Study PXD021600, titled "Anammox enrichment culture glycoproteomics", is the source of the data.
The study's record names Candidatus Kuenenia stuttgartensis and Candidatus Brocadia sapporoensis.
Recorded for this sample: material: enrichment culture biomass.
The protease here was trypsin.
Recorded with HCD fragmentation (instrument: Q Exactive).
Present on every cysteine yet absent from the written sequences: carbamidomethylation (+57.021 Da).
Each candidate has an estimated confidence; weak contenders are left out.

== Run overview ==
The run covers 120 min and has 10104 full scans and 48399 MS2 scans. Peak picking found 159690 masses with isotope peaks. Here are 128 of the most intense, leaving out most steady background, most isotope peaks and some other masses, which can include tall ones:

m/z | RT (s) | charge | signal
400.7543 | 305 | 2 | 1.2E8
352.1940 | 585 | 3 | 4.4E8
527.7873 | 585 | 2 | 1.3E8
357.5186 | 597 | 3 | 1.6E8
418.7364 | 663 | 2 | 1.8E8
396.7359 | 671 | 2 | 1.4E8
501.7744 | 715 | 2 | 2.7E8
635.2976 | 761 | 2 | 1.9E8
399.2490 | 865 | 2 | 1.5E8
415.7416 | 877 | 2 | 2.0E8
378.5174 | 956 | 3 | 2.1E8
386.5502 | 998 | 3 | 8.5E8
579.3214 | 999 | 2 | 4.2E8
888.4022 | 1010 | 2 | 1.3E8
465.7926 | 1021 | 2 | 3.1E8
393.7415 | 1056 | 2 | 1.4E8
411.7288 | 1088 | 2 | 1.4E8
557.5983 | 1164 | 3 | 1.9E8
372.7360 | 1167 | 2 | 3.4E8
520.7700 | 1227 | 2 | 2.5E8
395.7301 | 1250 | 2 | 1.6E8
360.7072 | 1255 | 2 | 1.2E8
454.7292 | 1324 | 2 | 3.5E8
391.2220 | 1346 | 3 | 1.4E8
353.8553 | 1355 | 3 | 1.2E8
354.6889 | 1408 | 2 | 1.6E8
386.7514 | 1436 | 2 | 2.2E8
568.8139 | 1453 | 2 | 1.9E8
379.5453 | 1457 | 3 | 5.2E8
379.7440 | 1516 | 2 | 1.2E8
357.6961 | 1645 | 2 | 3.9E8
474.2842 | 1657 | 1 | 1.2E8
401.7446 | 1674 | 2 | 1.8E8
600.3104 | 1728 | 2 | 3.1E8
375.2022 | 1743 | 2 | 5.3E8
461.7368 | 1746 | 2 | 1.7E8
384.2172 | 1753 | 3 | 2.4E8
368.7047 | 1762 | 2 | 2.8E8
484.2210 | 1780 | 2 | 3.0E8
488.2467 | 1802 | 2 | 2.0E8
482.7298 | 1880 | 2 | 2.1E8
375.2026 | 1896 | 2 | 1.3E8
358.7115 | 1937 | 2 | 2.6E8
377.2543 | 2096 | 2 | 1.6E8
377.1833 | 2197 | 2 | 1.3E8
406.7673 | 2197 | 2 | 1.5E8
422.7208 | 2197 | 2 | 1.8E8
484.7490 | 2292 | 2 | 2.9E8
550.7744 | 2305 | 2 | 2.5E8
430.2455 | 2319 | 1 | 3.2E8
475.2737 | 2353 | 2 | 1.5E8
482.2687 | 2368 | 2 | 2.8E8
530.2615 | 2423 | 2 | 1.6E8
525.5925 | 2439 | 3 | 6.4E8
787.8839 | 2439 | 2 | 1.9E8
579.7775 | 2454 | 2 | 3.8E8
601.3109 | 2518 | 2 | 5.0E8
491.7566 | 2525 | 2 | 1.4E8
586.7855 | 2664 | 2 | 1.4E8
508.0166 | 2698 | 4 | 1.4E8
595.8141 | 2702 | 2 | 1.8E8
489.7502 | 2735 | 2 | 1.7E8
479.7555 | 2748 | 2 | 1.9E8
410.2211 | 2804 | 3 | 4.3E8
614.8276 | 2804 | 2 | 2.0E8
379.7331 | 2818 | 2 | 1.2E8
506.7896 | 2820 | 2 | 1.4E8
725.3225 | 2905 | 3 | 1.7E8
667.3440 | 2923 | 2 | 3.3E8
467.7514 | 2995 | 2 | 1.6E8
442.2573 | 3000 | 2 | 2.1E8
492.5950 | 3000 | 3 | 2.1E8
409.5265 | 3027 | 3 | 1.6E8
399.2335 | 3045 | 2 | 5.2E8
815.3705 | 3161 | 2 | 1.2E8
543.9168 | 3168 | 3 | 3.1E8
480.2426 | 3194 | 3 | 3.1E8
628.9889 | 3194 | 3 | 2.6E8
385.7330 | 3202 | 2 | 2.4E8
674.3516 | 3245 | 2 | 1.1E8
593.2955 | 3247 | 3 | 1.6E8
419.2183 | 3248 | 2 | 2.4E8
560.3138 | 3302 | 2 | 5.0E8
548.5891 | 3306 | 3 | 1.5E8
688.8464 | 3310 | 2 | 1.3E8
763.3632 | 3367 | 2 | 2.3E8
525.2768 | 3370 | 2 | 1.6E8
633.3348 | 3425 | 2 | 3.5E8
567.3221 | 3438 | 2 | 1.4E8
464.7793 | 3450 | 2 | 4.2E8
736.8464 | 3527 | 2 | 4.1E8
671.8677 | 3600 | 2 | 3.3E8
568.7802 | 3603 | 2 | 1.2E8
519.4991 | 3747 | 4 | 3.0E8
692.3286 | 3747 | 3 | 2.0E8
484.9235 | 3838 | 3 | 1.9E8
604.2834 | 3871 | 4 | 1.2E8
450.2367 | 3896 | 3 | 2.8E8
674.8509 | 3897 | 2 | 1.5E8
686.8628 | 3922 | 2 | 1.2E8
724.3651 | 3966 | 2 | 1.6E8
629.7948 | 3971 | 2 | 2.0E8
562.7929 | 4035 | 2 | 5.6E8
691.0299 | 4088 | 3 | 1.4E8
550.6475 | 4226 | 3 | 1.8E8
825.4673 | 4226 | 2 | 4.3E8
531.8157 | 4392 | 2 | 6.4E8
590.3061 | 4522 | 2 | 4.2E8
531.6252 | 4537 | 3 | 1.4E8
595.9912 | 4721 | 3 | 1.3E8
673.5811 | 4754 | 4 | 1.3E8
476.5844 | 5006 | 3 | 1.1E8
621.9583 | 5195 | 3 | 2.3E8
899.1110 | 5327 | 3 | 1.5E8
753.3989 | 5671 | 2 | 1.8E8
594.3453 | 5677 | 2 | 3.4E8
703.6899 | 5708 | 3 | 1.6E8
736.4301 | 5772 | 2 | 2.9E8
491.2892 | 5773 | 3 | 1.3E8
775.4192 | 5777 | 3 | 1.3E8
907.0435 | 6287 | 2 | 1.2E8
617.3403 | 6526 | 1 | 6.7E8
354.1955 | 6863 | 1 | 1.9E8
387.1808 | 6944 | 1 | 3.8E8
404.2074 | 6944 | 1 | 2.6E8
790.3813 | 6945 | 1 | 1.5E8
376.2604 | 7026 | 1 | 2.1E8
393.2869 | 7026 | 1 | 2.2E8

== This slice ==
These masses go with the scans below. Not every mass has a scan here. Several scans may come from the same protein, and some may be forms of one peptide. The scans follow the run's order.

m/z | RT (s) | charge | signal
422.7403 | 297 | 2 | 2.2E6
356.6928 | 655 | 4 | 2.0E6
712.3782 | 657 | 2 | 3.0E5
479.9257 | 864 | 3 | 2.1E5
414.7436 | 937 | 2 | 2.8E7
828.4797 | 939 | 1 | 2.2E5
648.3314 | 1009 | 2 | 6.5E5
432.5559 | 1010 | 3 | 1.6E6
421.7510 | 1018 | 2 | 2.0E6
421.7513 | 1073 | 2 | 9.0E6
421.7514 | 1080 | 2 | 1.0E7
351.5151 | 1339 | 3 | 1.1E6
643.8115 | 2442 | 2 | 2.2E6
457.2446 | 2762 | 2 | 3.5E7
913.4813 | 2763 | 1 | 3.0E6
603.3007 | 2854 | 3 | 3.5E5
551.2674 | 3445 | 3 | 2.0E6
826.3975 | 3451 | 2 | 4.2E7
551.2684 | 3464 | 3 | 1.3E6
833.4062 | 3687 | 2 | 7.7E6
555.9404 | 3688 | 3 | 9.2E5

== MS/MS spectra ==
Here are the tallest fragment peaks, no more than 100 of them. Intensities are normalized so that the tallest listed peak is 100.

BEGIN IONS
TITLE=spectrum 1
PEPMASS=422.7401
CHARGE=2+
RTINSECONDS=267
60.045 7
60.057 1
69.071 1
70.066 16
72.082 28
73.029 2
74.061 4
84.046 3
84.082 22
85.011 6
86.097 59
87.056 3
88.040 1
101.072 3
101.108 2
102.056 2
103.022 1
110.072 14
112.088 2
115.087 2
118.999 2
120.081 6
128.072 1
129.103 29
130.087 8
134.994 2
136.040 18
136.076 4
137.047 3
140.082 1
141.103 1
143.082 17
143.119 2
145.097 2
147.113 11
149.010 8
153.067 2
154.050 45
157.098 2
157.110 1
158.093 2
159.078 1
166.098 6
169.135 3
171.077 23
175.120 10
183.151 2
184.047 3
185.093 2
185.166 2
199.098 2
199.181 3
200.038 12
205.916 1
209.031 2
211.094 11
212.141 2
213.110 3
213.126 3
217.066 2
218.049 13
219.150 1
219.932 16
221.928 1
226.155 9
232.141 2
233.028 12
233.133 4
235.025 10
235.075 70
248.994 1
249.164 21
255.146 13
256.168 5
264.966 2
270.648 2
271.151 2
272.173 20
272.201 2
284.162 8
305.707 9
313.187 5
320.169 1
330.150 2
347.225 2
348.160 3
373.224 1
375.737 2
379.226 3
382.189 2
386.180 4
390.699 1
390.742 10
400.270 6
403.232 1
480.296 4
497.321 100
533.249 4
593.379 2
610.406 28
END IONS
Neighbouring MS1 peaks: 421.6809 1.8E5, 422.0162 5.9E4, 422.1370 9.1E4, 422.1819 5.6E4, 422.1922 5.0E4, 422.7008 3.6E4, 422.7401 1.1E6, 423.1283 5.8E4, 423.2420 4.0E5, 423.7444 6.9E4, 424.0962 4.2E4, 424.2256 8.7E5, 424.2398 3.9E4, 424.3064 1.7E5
Sequence: SM[Oxidation]LPKPR, 99%
Source protein: C-type diheme-containing protein (KsCSTR_49500, Q1PVE1, Kuenenia stuttgartiensis)
Matched peaks:
* 60.045 = a1
* 70.066 = immonium P
* 84.082 = immonium K-NH3
* 86.097 = immonium L/I
* 101.108 = immonium K
* 112.088 = immonium R-NH3
* 157.110 = y1-H2O
* 158.093 = y1-NH3
* 171.077 = b2-CH4SO
* 175.120 = y1
* 217.066 = b2-H2O
* 226.155 = PK internal
* 235.075 = b2
* 249.164 = y4²⁺
* 255.146 = y2-NH3
* 272.173 = y2
* 284.162 = b3-CH4SO
* 305.707 = y5²⁺
* 330.150 = b3-H2O
* 347.225 = y6-CH4SO²⁺
* 348.160 = b3
* 379.226 = y6²⁺
* 390.742 = parent-CH4SO²⁺
* 400.270 = y3
* 480.296 = y4-NH3
* 497.321 = y4
* 593.379 = y5-NH3
* 610.406 = y5

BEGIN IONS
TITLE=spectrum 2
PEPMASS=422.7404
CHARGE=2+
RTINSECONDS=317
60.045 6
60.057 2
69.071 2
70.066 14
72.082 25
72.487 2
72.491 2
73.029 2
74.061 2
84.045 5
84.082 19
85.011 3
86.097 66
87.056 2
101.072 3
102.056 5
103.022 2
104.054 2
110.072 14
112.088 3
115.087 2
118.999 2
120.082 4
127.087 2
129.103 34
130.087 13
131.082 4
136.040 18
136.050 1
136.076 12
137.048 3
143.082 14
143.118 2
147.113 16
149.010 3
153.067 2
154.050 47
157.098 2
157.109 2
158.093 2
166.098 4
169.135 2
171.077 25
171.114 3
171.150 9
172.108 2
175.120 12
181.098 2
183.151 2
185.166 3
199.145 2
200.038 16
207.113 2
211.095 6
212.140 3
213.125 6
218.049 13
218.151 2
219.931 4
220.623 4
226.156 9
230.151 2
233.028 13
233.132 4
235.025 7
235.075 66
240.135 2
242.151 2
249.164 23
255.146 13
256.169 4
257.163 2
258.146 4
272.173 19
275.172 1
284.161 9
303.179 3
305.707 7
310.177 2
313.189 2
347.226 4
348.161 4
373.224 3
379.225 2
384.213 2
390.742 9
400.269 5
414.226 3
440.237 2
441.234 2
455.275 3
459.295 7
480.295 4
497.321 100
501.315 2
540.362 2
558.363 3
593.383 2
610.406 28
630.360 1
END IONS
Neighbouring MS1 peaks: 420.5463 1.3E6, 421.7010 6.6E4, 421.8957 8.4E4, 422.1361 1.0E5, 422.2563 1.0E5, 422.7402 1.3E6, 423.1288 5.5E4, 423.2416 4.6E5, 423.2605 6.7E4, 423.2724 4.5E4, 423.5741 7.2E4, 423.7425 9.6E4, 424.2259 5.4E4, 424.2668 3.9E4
The same precursor as scan 1. The peaks in common include scan 1's y1, y2, y3, y4, y4²⁺, y5, y5²⁺ and y6²⁺.
Sequence: SM[Oxidation]LPKPR, 99%
Source protein: C-type diheme-containing protein (KsCSTR_49500, Q1PVE1, Kuenenia stuttgartiensis)
Matched peaks:
* 60.045 = a1
* 70.066 = immonium P
* 84.082 = immonium K-NH3
* 86.097 = immonium L/I
* 104.054 = immonium M
* 112.088 = immonium R-NH3
* 157.109 = y1-H2O
* 158.093 = y1-NH3
* 171.077 = b2-CH4SO
* 175.120 = y1
* 226.156 = PK internal
* 235.075 = b2
* 249.164 = y4²⁺
* 255.146 = y2-NH3
* 272.173 = y2
* 284.161 = b3-CH4SO
* 305.707 = y5²⁺
* 347.226 = y6-CH4SO²⁺
* 348.161 = b3
* 379.225 = y6²⁺
* 390.742 = parent-CH4SO²⁺
* 400.269 = y3
* 414.226 = parent-NH3²⁺
* 480.295 = y4-NH3
* 497.321 = y4
* 593.383 = y5-NH3
* 610.406 = y5

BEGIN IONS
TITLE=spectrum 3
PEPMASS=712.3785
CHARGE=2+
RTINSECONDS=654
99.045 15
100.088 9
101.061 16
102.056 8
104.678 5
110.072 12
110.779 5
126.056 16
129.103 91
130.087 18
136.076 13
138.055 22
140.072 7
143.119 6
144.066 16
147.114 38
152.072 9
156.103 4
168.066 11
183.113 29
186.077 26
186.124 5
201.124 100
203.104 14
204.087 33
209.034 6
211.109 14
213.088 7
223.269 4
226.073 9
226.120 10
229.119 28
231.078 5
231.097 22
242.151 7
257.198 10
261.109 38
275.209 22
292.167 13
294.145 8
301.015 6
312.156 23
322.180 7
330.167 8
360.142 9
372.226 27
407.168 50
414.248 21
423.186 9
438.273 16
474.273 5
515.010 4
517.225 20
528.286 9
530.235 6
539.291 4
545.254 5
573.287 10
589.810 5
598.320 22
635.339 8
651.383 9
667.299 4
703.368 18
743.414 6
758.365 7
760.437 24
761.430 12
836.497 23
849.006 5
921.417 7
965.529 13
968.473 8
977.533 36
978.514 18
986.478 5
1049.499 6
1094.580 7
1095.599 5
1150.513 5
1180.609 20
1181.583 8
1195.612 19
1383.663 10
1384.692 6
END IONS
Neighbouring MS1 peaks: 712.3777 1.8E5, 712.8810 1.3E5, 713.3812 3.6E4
Sequence: EVTEEGKNVYKK, 99%
Source protein: C-type diheme-containing protein (KsCSTR_49500, Q1PVE1, Kuenenia stuttgartiensis)
Matched peaks:
* 102.056 = a1
* 129.103 = y1-H2O
* 130.087 = y1-NH3
* 136.076 = immonium Y
* 147.114 = y1
* 201.124 = a2
* 211.109 = b2-H2O
* 229.119 = b2
* 257.198 = y2-H2O
* 275.209 = y2
* 312.156 = b3-H2O
* 330.167 = b3
* 360.142 = TEE internal
* 438.273 = y3
* 474.273 = y8-H2O²⁺
* 539.291 = y9-NH3²⁺
* 589.810 = y10-NH3²⁺
* 598.320 = y10²⁺
* 651.383 = y5
* 703.368 = parent-H2O²⁺
* 836.497 = y7
* 965.529 = y8
* 968.473 = b9-H2O
* 986.478 = b9
* 1094.580 = y9
* 1195.612 = y10

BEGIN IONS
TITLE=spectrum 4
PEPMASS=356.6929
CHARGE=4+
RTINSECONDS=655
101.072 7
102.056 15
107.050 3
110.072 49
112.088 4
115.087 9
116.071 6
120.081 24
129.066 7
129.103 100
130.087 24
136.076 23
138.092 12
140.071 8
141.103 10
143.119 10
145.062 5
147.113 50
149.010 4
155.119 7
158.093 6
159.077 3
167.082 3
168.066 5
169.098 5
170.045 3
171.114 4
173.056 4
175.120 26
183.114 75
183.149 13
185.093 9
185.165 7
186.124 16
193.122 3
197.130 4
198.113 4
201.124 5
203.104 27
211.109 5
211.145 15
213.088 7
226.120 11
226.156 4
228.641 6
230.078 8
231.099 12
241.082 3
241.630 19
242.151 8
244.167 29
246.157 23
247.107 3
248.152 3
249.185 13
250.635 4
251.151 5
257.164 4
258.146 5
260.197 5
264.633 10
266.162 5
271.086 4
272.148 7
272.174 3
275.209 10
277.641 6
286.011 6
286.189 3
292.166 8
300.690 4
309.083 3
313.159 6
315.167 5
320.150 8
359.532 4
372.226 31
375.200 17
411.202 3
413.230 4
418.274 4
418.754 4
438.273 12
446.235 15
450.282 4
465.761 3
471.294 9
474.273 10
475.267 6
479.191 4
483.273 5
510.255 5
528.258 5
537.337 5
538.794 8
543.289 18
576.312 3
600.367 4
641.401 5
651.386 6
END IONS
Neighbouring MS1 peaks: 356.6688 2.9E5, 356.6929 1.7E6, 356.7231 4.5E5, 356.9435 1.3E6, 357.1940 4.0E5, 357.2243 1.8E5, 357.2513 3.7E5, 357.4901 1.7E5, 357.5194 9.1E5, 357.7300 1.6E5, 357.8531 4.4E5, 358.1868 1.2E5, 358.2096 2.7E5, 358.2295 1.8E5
The same neutral mass as scan 3, at another charge and at about the same time. Shared peaks include scan 3's y1, y2, y3 and y5.
Sequence: EVTEEGKNVYKK, 99%
Source protein: C-type diheme-containing protein (KsCSTR_49500, Q1PVE1, Kuenenia stuttgartiensis)
Matched peaks:
* 102.056 = a1
* 129.103 = y1-H2O
* 130.087 = y1-NH3
* 136.076 = immonium Y
* 147.113 = y1
* 201.124 = a2
* 211.109 = b2-H2O
* 275.209 = y2
* 418.754 = y7²⁺
* 438.273 = y3
* 474.273 = y8-H2O²⁺
* 483.273 = y8²⁺
* 537.337 = y4
* 538.794 = y9-H2O²⁺
* 651.386 = y5
Likely co-fragmented peptide: HKFDPAEAR/3 at m/z 357.52, with y1 175.120, y2 246.157, b2 266.162, y3 375.200, b3 413.230, y4 446.235, b4 528.258, y5 543.289

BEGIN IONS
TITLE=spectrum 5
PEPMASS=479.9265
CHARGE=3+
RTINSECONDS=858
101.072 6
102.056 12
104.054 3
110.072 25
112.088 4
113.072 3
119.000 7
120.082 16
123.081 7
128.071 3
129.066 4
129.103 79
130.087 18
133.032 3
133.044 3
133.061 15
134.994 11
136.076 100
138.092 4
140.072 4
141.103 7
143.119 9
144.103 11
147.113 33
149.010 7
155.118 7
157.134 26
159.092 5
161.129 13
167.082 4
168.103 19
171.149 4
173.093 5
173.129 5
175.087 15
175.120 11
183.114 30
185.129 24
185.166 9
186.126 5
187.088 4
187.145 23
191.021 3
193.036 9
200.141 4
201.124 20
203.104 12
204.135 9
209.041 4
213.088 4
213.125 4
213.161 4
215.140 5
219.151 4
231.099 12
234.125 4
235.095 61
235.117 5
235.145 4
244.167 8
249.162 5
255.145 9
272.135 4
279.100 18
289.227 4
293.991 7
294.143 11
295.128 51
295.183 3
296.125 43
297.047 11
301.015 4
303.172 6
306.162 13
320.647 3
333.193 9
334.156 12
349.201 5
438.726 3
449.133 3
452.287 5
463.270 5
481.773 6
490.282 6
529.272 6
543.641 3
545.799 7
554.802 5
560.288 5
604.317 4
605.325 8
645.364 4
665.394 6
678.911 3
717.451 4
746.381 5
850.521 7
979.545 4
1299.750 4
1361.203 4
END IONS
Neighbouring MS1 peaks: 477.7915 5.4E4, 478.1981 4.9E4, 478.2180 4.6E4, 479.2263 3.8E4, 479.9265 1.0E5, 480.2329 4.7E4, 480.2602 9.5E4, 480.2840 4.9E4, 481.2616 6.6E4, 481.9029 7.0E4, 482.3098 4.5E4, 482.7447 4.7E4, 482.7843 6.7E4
Compared with scan 4, this peptide measures about 14.02 Da heavier. Shared peaks include scan 4's y1. Moved by the same mass, divided by the ion's charge: that scan's y2 to 289.227, y3 to 452.287, y5 to 665.394, y8²⁺ to 490.282.
Sequence: EVTEEGKNVYK[Methyl]K, 75%
Source protein: C-type diheme-containing protein (KsCSTR_49500, Q1PVE1, Kuenenia stuttgartiensis), if the peptide is right
Matched peaks:
* 102.056 = a1
* 129.103 = y1-H2O
* 130.087 = y1-NH3
* 136.076 = immonium Y
* 147.113 = y1
* 201.124 = a2
* 289.227 = y2
* 452.287 = y3
* 481.773 = y8-NH3²⁺
* 490.282 = y8²⁺
* 545.799 = y9-H2O²⁺
* 554.802 = y9²⁺
* 605.325 = y10²⁺
* 665.394 = y5
* 850.521 = y7
* 979.545 = y8

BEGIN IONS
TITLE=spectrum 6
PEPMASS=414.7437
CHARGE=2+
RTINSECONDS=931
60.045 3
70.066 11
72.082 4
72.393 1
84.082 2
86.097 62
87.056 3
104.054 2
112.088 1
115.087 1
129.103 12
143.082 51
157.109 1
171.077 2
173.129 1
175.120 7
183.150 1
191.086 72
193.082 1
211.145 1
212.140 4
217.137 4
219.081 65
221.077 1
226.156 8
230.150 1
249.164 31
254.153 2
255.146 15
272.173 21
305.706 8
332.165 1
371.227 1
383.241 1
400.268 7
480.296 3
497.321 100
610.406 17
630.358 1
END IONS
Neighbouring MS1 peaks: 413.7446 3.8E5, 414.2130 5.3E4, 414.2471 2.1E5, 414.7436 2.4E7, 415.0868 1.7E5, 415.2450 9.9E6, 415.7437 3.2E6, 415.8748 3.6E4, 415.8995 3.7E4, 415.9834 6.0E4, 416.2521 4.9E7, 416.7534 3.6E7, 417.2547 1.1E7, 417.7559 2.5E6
Against scan 1, this peptide measures about 15.99 Da lighter. The peaks in common include scan 1's y1, y2, y3, y4, y4²⁺, y5 and y5²⁺. Moved by the same mass, divided by the ion's charge: that scan's b2 to 219.081, b3 to 332.165, y6²⁺ to 371.227.
Sequence: SMLPKPR, 99%
Source protein: C-type diheme-containing protein (KsCSTR_49500, Q1PVE1, Kuenenia stuttgartiensis)
Matched peaks:
* 60.045 = a1
* 70.066 = immonium P
* 84.082 = immonium K-NH3
* 86.097 = immonium L/I
* 104.054 = immonium M
* 112.088 = immonium R-NH3
* 157.109 = y1-H2O
* 175.120 = y1
* 183.150 = LP-CO internal
* 191.086 = a2
* 211.145 = LP internal
* 219.081 = b2
* 226.156 = PK internal
* 249.164 = y4²⁺
* 255.146 = y2-NH3
* 272.173 = y2
* 305.706 = y5²⁺
* 332.165 = b3
* 371.227 = y6²⁺
* 383.241 = y3-NH3
* 400.268 = y3
* 480.296 = y4-NH3
* 497.321 = y4
* 610.406 = y5

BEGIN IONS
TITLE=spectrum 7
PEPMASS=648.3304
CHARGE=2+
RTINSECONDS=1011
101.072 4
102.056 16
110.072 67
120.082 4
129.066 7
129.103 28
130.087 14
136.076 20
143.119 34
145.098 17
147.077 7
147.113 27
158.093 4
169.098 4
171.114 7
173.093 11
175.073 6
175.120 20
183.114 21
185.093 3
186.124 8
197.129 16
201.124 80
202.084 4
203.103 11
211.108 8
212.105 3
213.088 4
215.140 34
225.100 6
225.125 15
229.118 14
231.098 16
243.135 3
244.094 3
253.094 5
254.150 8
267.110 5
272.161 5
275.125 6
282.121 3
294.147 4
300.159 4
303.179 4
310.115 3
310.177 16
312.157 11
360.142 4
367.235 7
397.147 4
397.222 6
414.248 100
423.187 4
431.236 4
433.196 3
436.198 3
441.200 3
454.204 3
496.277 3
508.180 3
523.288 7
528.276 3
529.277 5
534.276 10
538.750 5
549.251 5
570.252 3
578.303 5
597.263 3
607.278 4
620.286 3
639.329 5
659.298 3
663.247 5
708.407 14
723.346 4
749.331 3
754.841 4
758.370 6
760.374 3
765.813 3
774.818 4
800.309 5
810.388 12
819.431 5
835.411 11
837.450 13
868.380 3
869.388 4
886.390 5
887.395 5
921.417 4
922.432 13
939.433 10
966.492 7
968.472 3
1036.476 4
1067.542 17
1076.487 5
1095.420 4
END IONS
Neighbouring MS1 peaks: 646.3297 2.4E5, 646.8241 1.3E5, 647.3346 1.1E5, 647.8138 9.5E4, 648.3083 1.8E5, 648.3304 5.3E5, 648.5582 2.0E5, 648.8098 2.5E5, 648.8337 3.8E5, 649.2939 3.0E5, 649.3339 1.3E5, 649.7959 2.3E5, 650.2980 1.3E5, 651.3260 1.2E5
Compared with scan 3, the neutral mass is about 128.10 Da lighter. The peaks in common include scan 3's b2 and y1. Shifted by that mass: scan 3's y3 to 310.177 (y2 here), y5 to 523.288 (y4 here), y7 to 708.407 (y6 here), y8 to 837.450 (y7 here), y9 to 966.492 (y8 here).
Sequence: EVTEEGKNVYK, 99%
Source protein: C-type diheme-containing protein (KsCSTR_49500, Q1PVE1, Kuenenia stuttgartiensis)
Matched peaks:
* 102.056 = a1
* 129.103 = y1-H2O
* 130.087 = y1-NH3
* 136.076 = immonium Y
* 147.113 = y1
* 201.124 = a2
* 211.108 = b2-H2O
* 229.118 = b2
* 310.177 = y2
* 312.157 = b3-H2O
* 360.142 = TEE internal
* 441.200 = b4-H2O
* 523.288 = y4
* 534.276 = y9²⁺
* 639.329 = parent-H2O²⁺
* 708.407 = y6
* 819.431 = y7-H2O
* 837.450 = y7
* 966.492 = y8
* 968.472 = b9-H2O
* 1067.542 = y9

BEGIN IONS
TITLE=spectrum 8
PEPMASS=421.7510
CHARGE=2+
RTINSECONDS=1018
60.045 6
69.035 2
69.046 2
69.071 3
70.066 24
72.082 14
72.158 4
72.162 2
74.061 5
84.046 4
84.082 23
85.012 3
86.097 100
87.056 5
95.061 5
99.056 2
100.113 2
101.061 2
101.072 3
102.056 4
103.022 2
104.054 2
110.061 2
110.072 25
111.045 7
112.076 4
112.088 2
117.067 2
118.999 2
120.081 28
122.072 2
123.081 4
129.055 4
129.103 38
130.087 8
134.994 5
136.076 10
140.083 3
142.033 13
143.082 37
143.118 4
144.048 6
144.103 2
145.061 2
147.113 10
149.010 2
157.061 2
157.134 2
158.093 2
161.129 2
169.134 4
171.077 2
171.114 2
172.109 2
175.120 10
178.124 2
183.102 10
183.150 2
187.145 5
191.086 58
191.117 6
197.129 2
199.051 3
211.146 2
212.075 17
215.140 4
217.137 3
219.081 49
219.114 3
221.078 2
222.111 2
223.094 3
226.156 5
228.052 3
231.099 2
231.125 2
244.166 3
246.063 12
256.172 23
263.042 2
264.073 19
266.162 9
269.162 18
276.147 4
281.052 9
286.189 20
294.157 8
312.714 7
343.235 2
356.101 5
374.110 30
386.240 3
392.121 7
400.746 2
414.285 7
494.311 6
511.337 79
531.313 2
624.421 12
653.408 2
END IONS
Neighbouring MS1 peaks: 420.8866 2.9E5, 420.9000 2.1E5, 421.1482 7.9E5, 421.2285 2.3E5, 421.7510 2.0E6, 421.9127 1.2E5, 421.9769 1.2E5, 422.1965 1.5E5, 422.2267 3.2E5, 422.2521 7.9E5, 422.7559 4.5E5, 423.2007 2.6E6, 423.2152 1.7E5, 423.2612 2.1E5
Relative to scan 6, the neutral mass is about 14.01 Da heavier. Shared peaks include scan 6's b2. Shifted by that mass, divided by the ion's charge: that scan's y2 to 286.189, y3 to 414.285, y4 to 511.337, y4²⁺ to 256.172, y5 to 624.421.
Sequence: SMLPKPR[Methyl], 50%
Source protein: C-type diheme-containing protein (KsCSTR_49500, Q1PVE1, Kuenenia stuttgartiensis), if the peptide is right
Matched peaks:
* 60.045 = a1
* 70.066 = immonium P
* 84.082 = immonium K-NH3
* 86.097 = immonium L/I
* 104.054 = immonium M
* 172.109 = y1-NH3
* 183.150 = LP-CO internal
* 191.086 = a2
* 211.146 = LP internal
* 219.081 = b2
* 226.156 = PK internal
* 256.172 = y4²⁺
* 269.162 = y2-NH3
* 286.189 = y2
* 312.714 = y5²⁺
* 414.285 = y3
* 494.311 = y4-NH3
* 511.337 = y4
* 624.421 = y5

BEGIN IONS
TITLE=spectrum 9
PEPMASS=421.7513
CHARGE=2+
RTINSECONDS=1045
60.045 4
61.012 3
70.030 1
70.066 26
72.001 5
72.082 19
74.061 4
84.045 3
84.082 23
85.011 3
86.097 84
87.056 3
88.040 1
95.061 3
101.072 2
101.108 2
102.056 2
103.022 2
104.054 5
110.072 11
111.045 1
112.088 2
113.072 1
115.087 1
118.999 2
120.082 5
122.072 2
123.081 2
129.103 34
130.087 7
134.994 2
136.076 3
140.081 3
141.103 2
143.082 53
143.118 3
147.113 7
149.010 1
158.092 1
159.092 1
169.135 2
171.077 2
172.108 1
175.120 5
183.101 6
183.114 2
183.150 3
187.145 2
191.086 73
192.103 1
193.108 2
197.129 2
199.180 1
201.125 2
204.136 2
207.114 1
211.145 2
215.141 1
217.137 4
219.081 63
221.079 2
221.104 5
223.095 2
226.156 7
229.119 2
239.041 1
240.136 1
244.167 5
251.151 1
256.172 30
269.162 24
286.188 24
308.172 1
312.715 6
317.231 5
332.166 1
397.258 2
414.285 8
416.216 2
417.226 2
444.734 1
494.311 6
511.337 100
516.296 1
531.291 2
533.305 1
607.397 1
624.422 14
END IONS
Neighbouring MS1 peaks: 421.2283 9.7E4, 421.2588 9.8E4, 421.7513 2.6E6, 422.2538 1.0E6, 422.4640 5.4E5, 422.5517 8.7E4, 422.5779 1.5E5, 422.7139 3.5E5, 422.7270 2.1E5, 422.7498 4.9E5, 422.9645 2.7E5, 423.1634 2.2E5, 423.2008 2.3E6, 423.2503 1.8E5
Sequence: SMLPKPR[Methyl], 35%
Source protein: C-type diheme-containing protein (KsCSTR_49500, Q1PVE1, Kuenenia stuttgartiensis), if the peptide is right
Matched peaks:
* 60.045 = a1
* 70.066 = immonium P
* 84.082 = immonium K-NH3
* 86.097 = immonium L/I
* 101.108 = immonium K
* 104.054 = immonium M
* 172.108 = y1-NH3
* 183.150 = LP-CO internal
* 191.086 = a2
* 211.145 = LP internal
* 219.081 = b2
* 226.156 = PK internal
* 256.172 = y4²⁺
* 269.162 = y2-NH3
* 286.188 = y2
* 312.715 = y5²⁺
* 332.166 = b3
* 397.258 = y3-NH3
* 414.285 = y3
* 494.311 = y4-NH3
* 511.337 = y4
* 607.397 = y5-NH3
* 624.422 = y5

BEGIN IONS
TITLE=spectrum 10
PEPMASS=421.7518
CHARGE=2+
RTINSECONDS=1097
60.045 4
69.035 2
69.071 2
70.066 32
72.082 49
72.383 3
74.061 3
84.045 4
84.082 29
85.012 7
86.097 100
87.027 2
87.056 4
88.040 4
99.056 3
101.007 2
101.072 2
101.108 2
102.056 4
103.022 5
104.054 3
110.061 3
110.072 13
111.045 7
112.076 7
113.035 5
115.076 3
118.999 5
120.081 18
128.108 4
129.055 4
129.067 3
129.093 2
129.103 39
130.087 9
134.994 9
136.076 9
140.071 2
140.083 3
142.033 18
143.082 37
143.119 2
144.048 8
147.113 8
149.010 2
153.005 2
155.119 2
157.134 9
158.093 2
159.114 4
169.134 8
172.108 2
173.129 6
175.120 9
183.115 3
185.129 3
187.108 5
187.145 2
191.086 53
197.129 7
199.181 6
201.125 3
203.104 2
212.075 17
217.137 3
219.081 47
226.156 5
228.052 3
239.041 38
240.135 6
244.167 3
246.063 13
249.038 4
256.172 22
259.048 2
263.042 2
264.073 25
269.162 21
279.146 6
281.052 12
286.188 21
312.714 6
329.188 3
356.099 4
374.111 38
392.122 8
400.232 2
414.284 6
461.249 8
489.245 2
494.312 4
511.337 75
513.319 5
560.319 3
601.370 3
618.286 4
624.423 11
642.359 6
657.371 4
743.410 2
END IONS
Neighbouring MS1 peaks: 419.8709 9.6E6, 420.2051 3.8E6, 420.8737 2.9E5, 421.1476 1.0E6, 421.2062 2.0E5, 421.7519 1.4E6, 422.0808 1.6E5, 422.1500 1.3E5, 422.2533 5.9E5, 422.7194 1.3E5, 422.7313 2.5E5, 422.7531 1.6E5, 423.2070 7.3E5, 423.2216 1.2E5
Sequence: SMLPKPR[Methyl], 45%
Source protein: C-type diheme-containing protein (KsCSTR_49500, Q1PVE1, Kuenenia stuttgartiensis), if the peptide is right
Matched peaks:
* 60.045 = a1
* 70.066 = immonium P
* 84.082 = immonium K-NH3
* 86.097 = immonium L/I
* 101.108 = immonium K
* 104.054 = immonium M
* 172.108 = y1-NH3
* 191.086 = a2
* 219.081 = b2
* 256.172 = y4²⁺
* 269.162 = y2-NH3
* 286.188 = y2
* 312.714 = y5²⁺
* 414.284 = y3
* 494.312 = y4-NH3
* 511.337 = y4
* 624.423 = y5

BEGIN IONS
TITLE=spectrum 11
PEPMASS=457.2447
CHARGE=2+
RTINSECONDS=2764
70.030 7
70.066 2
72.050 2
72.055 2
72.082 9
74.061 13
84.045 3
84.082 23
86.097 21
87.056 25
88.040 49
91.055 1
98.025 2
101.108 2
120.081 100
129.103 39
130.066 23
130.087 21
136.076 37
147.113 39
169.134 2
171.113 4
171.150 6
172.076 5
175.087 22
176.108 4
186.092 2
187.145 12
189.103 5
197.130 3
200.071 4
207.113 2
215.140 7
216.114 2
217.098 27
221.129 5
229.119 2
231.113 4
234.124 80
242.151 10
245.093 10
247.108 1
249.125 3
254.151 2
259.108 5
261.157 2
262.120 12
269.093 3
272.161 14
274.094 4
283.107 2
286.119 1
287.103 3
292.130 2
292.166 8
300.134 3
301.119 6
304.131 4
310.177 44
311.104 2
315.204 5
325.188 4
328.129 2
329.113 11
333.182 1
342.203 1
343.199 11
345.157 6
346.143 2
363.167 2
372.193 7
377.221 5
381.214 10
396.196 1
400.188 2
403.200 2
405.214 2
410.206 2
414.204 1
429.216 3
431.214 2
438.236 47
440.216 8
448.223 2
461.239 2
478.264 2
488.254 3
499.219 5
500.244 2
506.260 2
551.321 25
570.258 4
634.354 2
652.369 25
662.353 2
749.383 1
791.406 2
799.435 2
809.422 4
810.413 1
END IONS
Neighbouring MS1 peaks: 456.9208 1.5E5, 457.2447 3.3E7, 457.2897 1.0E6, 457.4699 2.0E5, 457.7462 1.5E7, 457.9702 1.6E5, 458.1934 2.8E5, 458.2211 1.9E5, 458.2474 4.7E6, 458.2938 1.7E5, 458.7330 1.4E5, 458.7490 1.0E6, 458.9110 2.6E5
Sequence: NFTLGAYK, 99%
Source protein: C-type diheme-containing protein (KsCSTR_49500, Q1PVE1, Kuenenia stuttgartiensis)
Matched peaks:
* 74.061 = immonium T
* 84.082 = immonium K-NH3
* 86.097 = immonium L/I
* 87.056 = a1
* 101.108 = immonium K
* 120.081 = immonium F
* 129.103 = y1-H2O
* 130.087 = y1-NH3
* 136.076 = immonium Y
* 147.113 = y1
* 171.113 = LG internal
* 187.145 = TL-CO internal
* 197.130 = TL-H2O internal
* 215.140 = TL internal
* 221.129 = FT-CO internal
* 231.113 = FT-H2O internal
* 234.124 = a2
* 242.151 = LGA internal
* 245.093 = b2-NH3
* 249.125 = FT internal
* 254.151 = TLG-H2O internal
* 262.120 = b2
* 272.161 = TLG internal
* 292.130 = GAY internal
* 292.166 = y2-H2O
* 310.177 = y2
* 343.199 = TLGA internal
* 345.157 = b3-H2O
* 346.143 = b3-NH3
* 363.167 = b3
* 381.214 = y3
* 405.214 = LGAY internal
* 438.236 = y4
* 551.321 = y5
* 634.354 = y6-H2O
* 652.369 = y6
* 799.435 = y7

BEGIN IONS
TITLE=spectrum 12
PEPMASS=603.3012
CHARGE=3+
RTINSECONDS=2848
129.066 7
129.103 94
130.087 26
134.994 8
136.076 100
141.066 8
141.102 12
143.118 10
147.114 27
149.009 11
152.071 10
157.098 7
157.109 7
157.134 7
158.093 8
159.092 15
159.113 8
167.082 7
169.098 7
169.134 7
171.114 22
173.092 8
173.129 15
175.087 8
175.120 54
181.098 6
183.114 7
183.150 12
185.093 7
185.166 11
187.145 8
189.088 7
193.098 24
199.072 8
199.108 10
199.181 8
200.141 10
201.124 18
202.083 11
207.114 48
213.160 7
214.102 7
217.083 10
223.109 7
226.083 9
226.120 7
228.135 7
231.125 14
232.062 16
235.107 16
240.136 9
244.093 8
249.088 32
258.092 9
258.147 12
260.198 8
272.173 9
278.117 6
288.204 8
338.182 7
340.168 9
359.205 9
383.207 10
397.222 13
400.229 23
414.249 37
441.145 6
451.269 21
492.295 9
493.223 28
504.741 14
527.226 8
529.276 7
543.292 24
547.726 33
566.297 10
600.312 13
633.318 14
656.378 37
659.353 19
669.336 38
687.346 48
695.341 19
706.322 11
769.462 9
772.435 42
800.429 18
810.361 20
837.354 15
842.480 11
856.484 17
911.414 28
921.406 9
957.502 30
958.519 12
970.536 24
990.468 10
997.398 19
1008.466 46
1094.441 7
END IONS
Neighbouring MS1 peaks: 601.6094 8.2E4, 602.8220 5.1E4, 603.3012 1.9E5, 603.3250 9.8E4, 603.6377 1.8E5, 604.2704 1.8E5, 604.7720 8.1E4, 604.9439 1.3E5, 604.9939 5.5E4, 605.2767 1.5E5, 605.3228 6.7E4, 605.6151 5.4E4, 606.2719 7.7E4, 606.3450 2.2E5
Sequence: RTTPSGSLPTDEDIYR, 99%
Source protein: C-type diheme-containing protein (KsCSTR_49500, Q1PVE1, Kuenenia stuttgartiensis)
Matched peaks:
* 136.076 = immonium Y
* 157.109 = y1-H2O
* 158.093 = y1-NH3
* 175.120 = y1
* 240.136 = GSL-H2O internal
* 258.147 = GSL internal
* 338.182 = y2
* 359.205 = b3
* 451.269 = y3
* 504.741 = y8²⁺
* 543.292 = b5
* 566.297 = y4
* 600.312 = b6
* 659.353 = a7
* 669.336 = b7-H2O
* 687.346 = b7
* 695.341 = y5
* 772.435 = a8
* 800.429 = b8
* 810.361 = y6
* 911.414 = y7
* 990.468 = y8-H2O
* 1008.466 = y8

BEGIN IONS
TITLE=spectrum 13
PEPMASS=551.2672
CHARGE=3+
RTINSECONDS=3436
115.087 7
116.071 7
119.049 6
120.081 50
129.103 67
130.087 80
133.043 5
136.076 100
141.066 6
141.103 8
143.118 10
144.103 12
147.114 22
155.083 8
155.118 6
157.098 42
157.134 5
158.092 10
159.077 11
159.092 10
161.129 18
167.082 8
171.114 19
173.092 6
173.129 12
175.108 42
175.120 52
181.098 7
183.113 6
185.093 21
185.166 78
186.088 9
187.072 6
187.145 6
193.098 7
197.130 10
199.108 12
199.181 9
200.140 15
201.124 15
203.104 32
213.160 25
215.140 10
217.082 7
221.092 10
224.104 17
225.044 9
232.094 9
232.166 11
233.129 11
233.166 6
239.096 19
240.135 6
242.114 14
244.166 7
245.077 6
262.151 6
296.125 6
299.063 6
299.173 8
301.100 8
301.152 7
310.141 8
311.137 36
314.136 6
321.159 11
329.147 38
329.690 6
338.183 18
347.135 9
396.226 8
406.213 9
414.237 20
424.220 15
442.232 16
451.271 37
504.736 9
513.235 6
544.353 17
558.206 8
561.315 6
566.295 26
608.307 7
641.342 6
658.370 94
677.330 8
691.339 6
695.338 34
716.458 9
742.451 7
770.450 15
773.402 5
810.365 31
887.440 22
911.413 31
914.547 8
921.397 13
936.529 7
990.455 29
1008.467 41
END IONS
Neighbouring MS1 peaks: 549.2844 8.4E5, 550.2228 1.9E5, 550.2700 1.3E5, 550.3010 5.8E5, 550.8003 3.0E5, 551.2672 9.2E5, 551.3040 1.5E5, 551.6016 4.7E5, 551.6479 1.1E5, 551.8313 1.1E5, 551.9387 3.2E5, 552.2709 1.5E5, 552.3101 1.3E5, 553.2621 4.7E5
Compared with scan 12, the neutral mass is about 156.10 Da lighter. Shared peaks include that scan's y2, y3, y4, y5, y6, y7, y8 and y8²⁺. Shifted by that mass: that scan's b3 to 203.104 (b2 here).
Sequence: TTPSGSLPTDEDIYR, 99%
Source protein: C-type diheme-containing protein (KsCSTR_49500, Q1PVE1, Kuenenia stuttgartiensis)
Matched peaks:
* 136.076 = immonium Y
* 158.092 = y1-NH3
* 175.108 = a2
* 175.120 = y1
* 185.093 = b2-H2O
* 203.104 = b2
* 224.104 = PSG-H2O internal
* 232.094 = SGS internal
* 242.114 = PSG internal
* 296.125 = PTD-H2O internal
* 314.136 = PTD internal
* 321.159 = y2-NH3
* 329.147 = PSGS internal
* 338.183 = y2
* 451.271 = y3
* 504.736 = y8²⁺
* 513.235 = b6-H2O
* 558.206 = PTDED internal
* 566.295 = y4
* 677.330 = y5-H2O
* 695.338 = y5
* 810.365 = y6
* 911.413 = y7
* 990.455 = y8-H2O
* 1008.467 = y8
Likely co-fragmented peptide: LVNDPWLSR/2 at m/z 550.30, with b2 213.160, y2 262.151, b4 442.232, y4 561.315, y5 658.370, y6 773.402, y7 887.440

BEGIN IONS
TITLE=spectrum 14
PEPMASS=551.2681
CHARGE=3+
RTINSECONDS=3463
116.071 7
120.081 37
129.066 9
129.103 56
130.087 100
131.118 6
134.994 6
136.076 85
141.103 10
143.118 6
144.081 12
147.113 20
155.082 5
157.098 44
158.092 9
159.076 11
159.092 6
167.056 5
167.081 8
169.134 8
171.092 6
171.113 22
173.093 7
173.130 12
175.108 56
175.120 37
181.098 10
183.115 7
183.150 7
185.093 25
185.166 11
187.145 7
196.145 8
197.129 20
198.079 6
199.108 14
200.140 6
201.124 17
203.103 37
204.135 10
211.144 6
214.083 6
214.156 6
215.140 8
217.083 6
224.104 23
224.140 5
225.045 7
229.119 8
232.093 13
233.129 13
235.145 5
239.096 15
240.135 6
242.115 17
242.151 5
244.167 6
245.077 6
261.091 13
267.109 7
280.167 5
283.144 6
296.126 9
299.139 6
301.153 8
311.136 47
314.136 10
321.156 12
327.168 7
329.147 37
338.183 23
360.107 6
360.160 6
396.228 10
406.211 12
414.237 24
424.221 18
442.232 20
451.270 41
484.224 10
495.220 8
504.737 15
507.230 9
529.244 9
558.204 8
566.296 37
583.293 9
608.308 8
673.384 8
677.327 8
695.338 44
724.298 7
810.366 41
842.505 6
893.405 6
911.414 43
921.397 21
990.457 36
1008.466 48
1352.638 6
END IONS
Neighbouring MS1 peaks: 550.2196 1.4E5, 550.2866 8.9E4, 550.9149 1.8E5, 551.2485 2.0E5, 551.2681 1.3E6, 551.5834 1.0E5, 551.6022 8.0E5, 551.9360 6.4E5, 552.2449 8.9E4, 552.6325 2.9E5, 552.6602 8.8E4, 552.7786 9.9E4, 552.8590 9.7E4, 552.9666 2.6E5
Same precursor as scan 13 and at about the same time. Recurring here: that scan's y2, y3, y4, y5, y6, y7, y8 and y8²⁺.
Sequence: TTPSGSLPTDEDIYR, 99%
Source protein: C-type diheme-containing protein (KsCSTR_49500, Q1PVE1, Kuenenia stuttgartiensis)
Matched peaks:
* 136.076 = immonium Y
* 158.092 = y1-NH3
* 175.108 = a2
* 175.120 = y1
* 185.093 = b2-H2O
* 203.103 = b2
* 214.083 = SGS-H2O internal
* 224.104 = PSG-H2O internal
* 232.093 = SGS internal
* 242.115 = PSG internal
* 296.126 = PTD-H2O internal
* 314.136 = PTD internal
* 321.156 = y2-NH3
* 329.147 = PSGS internal
* 338.183 = y2
* 360.107 = DED internal
* 442.232 = PSGSL internal
* 451.270 = y3
* 504.737 = y8²⁺
* 558.204 = PTDED internal
* 566.296 = y4
* 677.327 = y5-H2O
* 695.338 = y5
* 810.366 = y6
* 893.405 = y7-H2O
* 911.414 = y7
* 990.457 = y8-H2O
* 1008.466 = y8
* 1352.638 = y12

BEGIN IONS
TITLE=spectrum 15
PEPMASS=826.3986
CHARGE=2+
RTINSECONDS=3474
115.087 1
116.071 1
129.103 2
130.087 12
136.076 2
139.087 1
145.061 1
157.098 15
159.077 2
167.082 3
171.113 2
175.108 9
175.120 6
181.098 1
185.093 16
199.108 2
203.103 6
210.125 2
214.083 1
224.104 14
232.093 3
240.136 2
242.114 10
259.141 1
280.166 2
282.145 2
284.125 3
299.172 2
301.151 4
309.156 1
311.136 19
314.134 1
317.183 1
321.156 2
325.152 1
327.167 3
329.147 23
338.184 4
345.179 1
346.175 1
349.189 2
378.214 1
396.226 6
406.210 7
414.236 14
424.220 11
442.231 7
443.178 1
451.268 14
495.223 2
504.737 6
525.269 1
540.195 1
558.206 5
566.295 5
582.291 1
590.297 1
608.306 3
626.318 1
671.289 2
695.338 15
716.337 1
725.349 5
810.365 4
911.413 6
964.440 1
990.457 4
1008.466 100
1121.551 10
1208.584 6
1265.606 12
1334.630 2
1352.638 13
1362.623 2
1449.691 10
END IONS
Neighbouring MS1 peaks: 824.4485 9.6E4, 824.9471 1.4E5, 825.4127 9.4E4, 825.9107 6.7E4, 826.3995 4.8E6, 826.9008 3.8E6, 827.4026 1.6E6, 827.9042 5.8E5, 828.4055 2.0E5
Same neutral mass as scan 14, at another charge and at about the same time. Recurring here: scan 14's y3, y4, y5, y6, y7, y8, y8²⁺ and y12.
Sequence: TTPSGSLPTDEDIYR, 99%
Source protein: C-type diheme-containing protein (KsCSTR_49500, Q1PVE1, Kuenenia stuttgartiensis)
Matched peaks:
* 136.076 = immonium Y
* 145.061 = SG internal
* 171.113 = TP-CO internal
* 175.108 = a2
* 175.120 = y1
* 181.098 = TP-H2O internal
* 185.093 = b2-H2O
* 199.108 = TP internal
* 203.103 = b2
* 214.083 = SGS-H2O internal
* 224.104 = PSG-H2O internal
* 232.093 = SGS internal
* 242.114 = PSG internal
* 282.145 = b3-H2O
* 314.134 = PTD internal
* 321.156 = y2-NH3
* 329.147 = PSGS internal
* 338.184 = y2
* 345.179 = SGSL internal
* 442.231 = PSGSL internal
* 443.178 = PTDE internal
* 451.268 = y3
* 504.737 = y8²⁺
* 558.206 = PTDED internal
* 566.295 = y4
* 626.318 = b7-H2O
* 671.289 = PTDEDI internal
* 695.338 = y5
* 716.337 = y13-H2O²⁺
* 725.349 = y13²⁺
* 810.365 = y6
* 911.413 = y7
* 990.457 = y8-H2O
* 1008.466 = y8
* 1121.551 = y9
* 1208.584 = y10
* 1265.606 = y11
* 1334.630 = y12-H2O
* 1352.638 = y12
* 1449.691 = y13

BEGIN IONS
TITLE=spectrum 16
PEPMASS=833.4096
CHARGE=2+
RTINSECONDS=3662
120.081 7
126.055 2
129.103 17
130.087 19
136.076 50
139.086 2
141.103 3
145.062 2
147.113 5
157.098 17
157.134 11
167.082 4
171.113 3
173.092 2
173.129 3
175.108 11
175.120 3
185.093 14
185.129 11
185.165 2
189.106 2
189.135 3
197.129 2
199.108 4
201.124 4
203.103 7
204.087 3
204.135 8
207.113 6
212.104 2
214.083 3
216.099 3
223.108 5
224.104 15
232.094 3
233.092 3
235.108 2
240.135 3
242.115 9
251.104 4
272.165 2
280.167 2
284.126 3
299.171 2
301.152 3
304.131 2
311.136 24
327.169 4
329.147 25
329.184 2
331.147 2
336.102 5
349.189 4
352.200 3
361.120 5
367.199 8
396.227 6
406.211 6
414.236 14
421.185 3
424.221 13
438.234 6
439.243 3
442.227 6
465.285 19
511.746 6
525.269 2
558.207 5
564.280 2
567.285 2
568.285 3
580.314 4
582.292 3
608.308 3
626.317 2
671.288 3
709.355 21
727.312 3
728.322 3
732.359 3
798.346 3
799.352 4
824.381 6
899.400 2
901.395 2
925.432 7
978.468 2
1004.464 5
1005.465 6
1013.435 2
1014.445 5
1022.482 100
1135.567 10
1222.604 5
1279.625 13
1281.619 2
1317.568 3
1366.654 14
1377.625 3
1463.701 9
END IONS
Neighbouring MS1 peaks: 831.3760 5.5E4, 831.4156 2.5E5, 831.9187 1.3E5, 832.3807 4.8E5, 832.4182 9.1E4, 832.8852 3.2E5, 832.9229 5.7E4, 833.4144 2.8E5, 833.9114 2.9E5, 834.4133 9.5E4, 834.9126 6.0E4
Compared with scan 15, this peptide measures about 14.02 Da heavier. Shared peaks include scan 15's b2. Shifted by that mass: scan 15's y1 to 189.135, y2 to 352.200, y3 to 465.285, y4 to 580.314, y5 to 709.355.
Sequence: TTPSGSLPTDEDIYR[Methyl], 90%
Source protein: C-type diheme-containing protein (KsCSTR_49500, Q1PVE1, Kuenenia stuttgartiensis)
Matched peaks:
* 136.076 = immonium Y
* 145.062 = SG internal
* 171.113 = TP-CO internal
* 173.129 = SL-CO internal
* 175.108 = a2
* 185.093 = b2-H2O
* 189.135 = y1
* 199.108 = TP internal
* 201.124 = SL internal
* 203.103 = b2
* 214.083 = SGS-H2O internal
* 224.104 = PSG-H2O internal
* 232.094 = SGS internal
* 242.115 = PSG internal
* 272.165 = a3
* 329.147 = PSGS internal
* 352.200 = y2
* 465.285 = y3
* 511.746 = y8²⁺
* 558.207 = PTDED internal
* 568.285 = y9²⁺
* 580.314 = y4
* 626.317 = b7-H2O
* 671.288 = PTDEDI internal
* 709.355 = y5
* 732.359 = y13²⁺
* 824.381 = y6
* 925.432 = y7
* 1004.464 = y8-H2O
* 1005.465 = y8-NH3
* 1022.482 = y8
* 1135.567 = y9
* 1222.604 = y10
* 1279.625 = y11
* 1366.654 = y12
* 1463.701 = y13

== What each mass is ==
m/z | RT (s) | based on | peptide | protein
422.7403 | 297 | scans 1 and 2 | SM[Oxidation]LPKPR | C-type diheme-containing protein (Q1PVE1)
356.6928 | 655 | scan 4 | EVTEEGKNVYKK | C-type diheme-containing protein (Q1PVE1)
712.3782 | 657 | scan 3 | EVTEEGKNVYKK | C-type diheme-containing protein (Q1PVE1)
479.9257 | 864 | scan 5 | EVTEEGKNVYK[Methyl]K (uncertain) | C-type diheme-containing protein (Q1PVE1), if the peptide is right
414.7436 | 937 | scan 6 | SMLPKPR | C-type diheme-containing protein (Q1PVE1)
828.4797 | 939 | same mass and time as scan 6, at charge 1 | SMLPKPR | C-type diheme-containing protein (Q1PVE1)
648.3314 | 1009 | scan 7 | EVTEEGKNVYK | C-type diheme-containing protein (Q1PVE1)
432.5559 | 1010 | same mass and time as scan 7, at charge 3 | EVTEEGKNVYK | C-type diheme-containing protein (Q1PVE1)
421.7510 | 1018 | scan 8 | SMLPKPR[Methyl] (uncertain) | C-type diheme-containing protein (Q1PVE1), if the peptide is right
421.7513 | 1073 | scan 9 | SMLPKPR[Methyl] (only a guess) | C-type diheme-containing protein (Q1PVE1), if the peptide is right
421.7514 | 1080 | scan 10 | SMLPKPR[Methyl] (only a guess) | C-type diheme-containing protein (Q1PVE1), if the peptide is right
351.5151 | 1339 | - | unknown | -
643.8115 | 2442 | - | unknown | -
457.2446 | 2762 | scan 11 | NFTLGAYK | C-type diheme-containing protein (Q1PVE1)
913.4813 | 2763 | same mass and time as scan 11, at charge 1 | NFTLGAYK | C-type diheme-containing protein (Q1PVE1)
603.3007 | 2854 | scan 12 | RTTPSGSLPTDEDIYR | C-type diheme-containing protein (Q1PVE1)
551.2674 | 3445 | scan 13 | TTPSGSLPTDEDIYR | C-type diheme-containing protein (Q1PVE1)
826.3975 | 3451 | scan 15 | TTPSGSLPTDEDIYR | C-type diheme-containing protein (Q1PVE1)
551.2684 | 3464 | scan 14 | TTPSGSLPTDEDIYR | C-type diheme-containing protein (Q1PVE1)
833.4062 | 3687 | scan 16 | TTPSGSLPTDEDIYR[Methyl] | C-type diheme-containing protein (Q1PVE1)
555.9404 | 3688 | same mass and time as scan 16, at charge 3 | TTPSGSLPTDEDIYR[Methyl] | C-type diheme-containing protein (Q1PVE1)

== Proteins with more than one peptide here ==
- Scans 1, 2, 3, 4, 6, 7, 11, 12, 13, 14, 15 and 16: 6 peptides of C-type diheme-containing protein (KsCSTR_49500, Q1PVE1, Kuenenia stuttgartiensis). These scans cover residues 40-51, 70-84 and 86-101 of its 260 residues. Scans 5, 8, 9 and 10 may belong here too.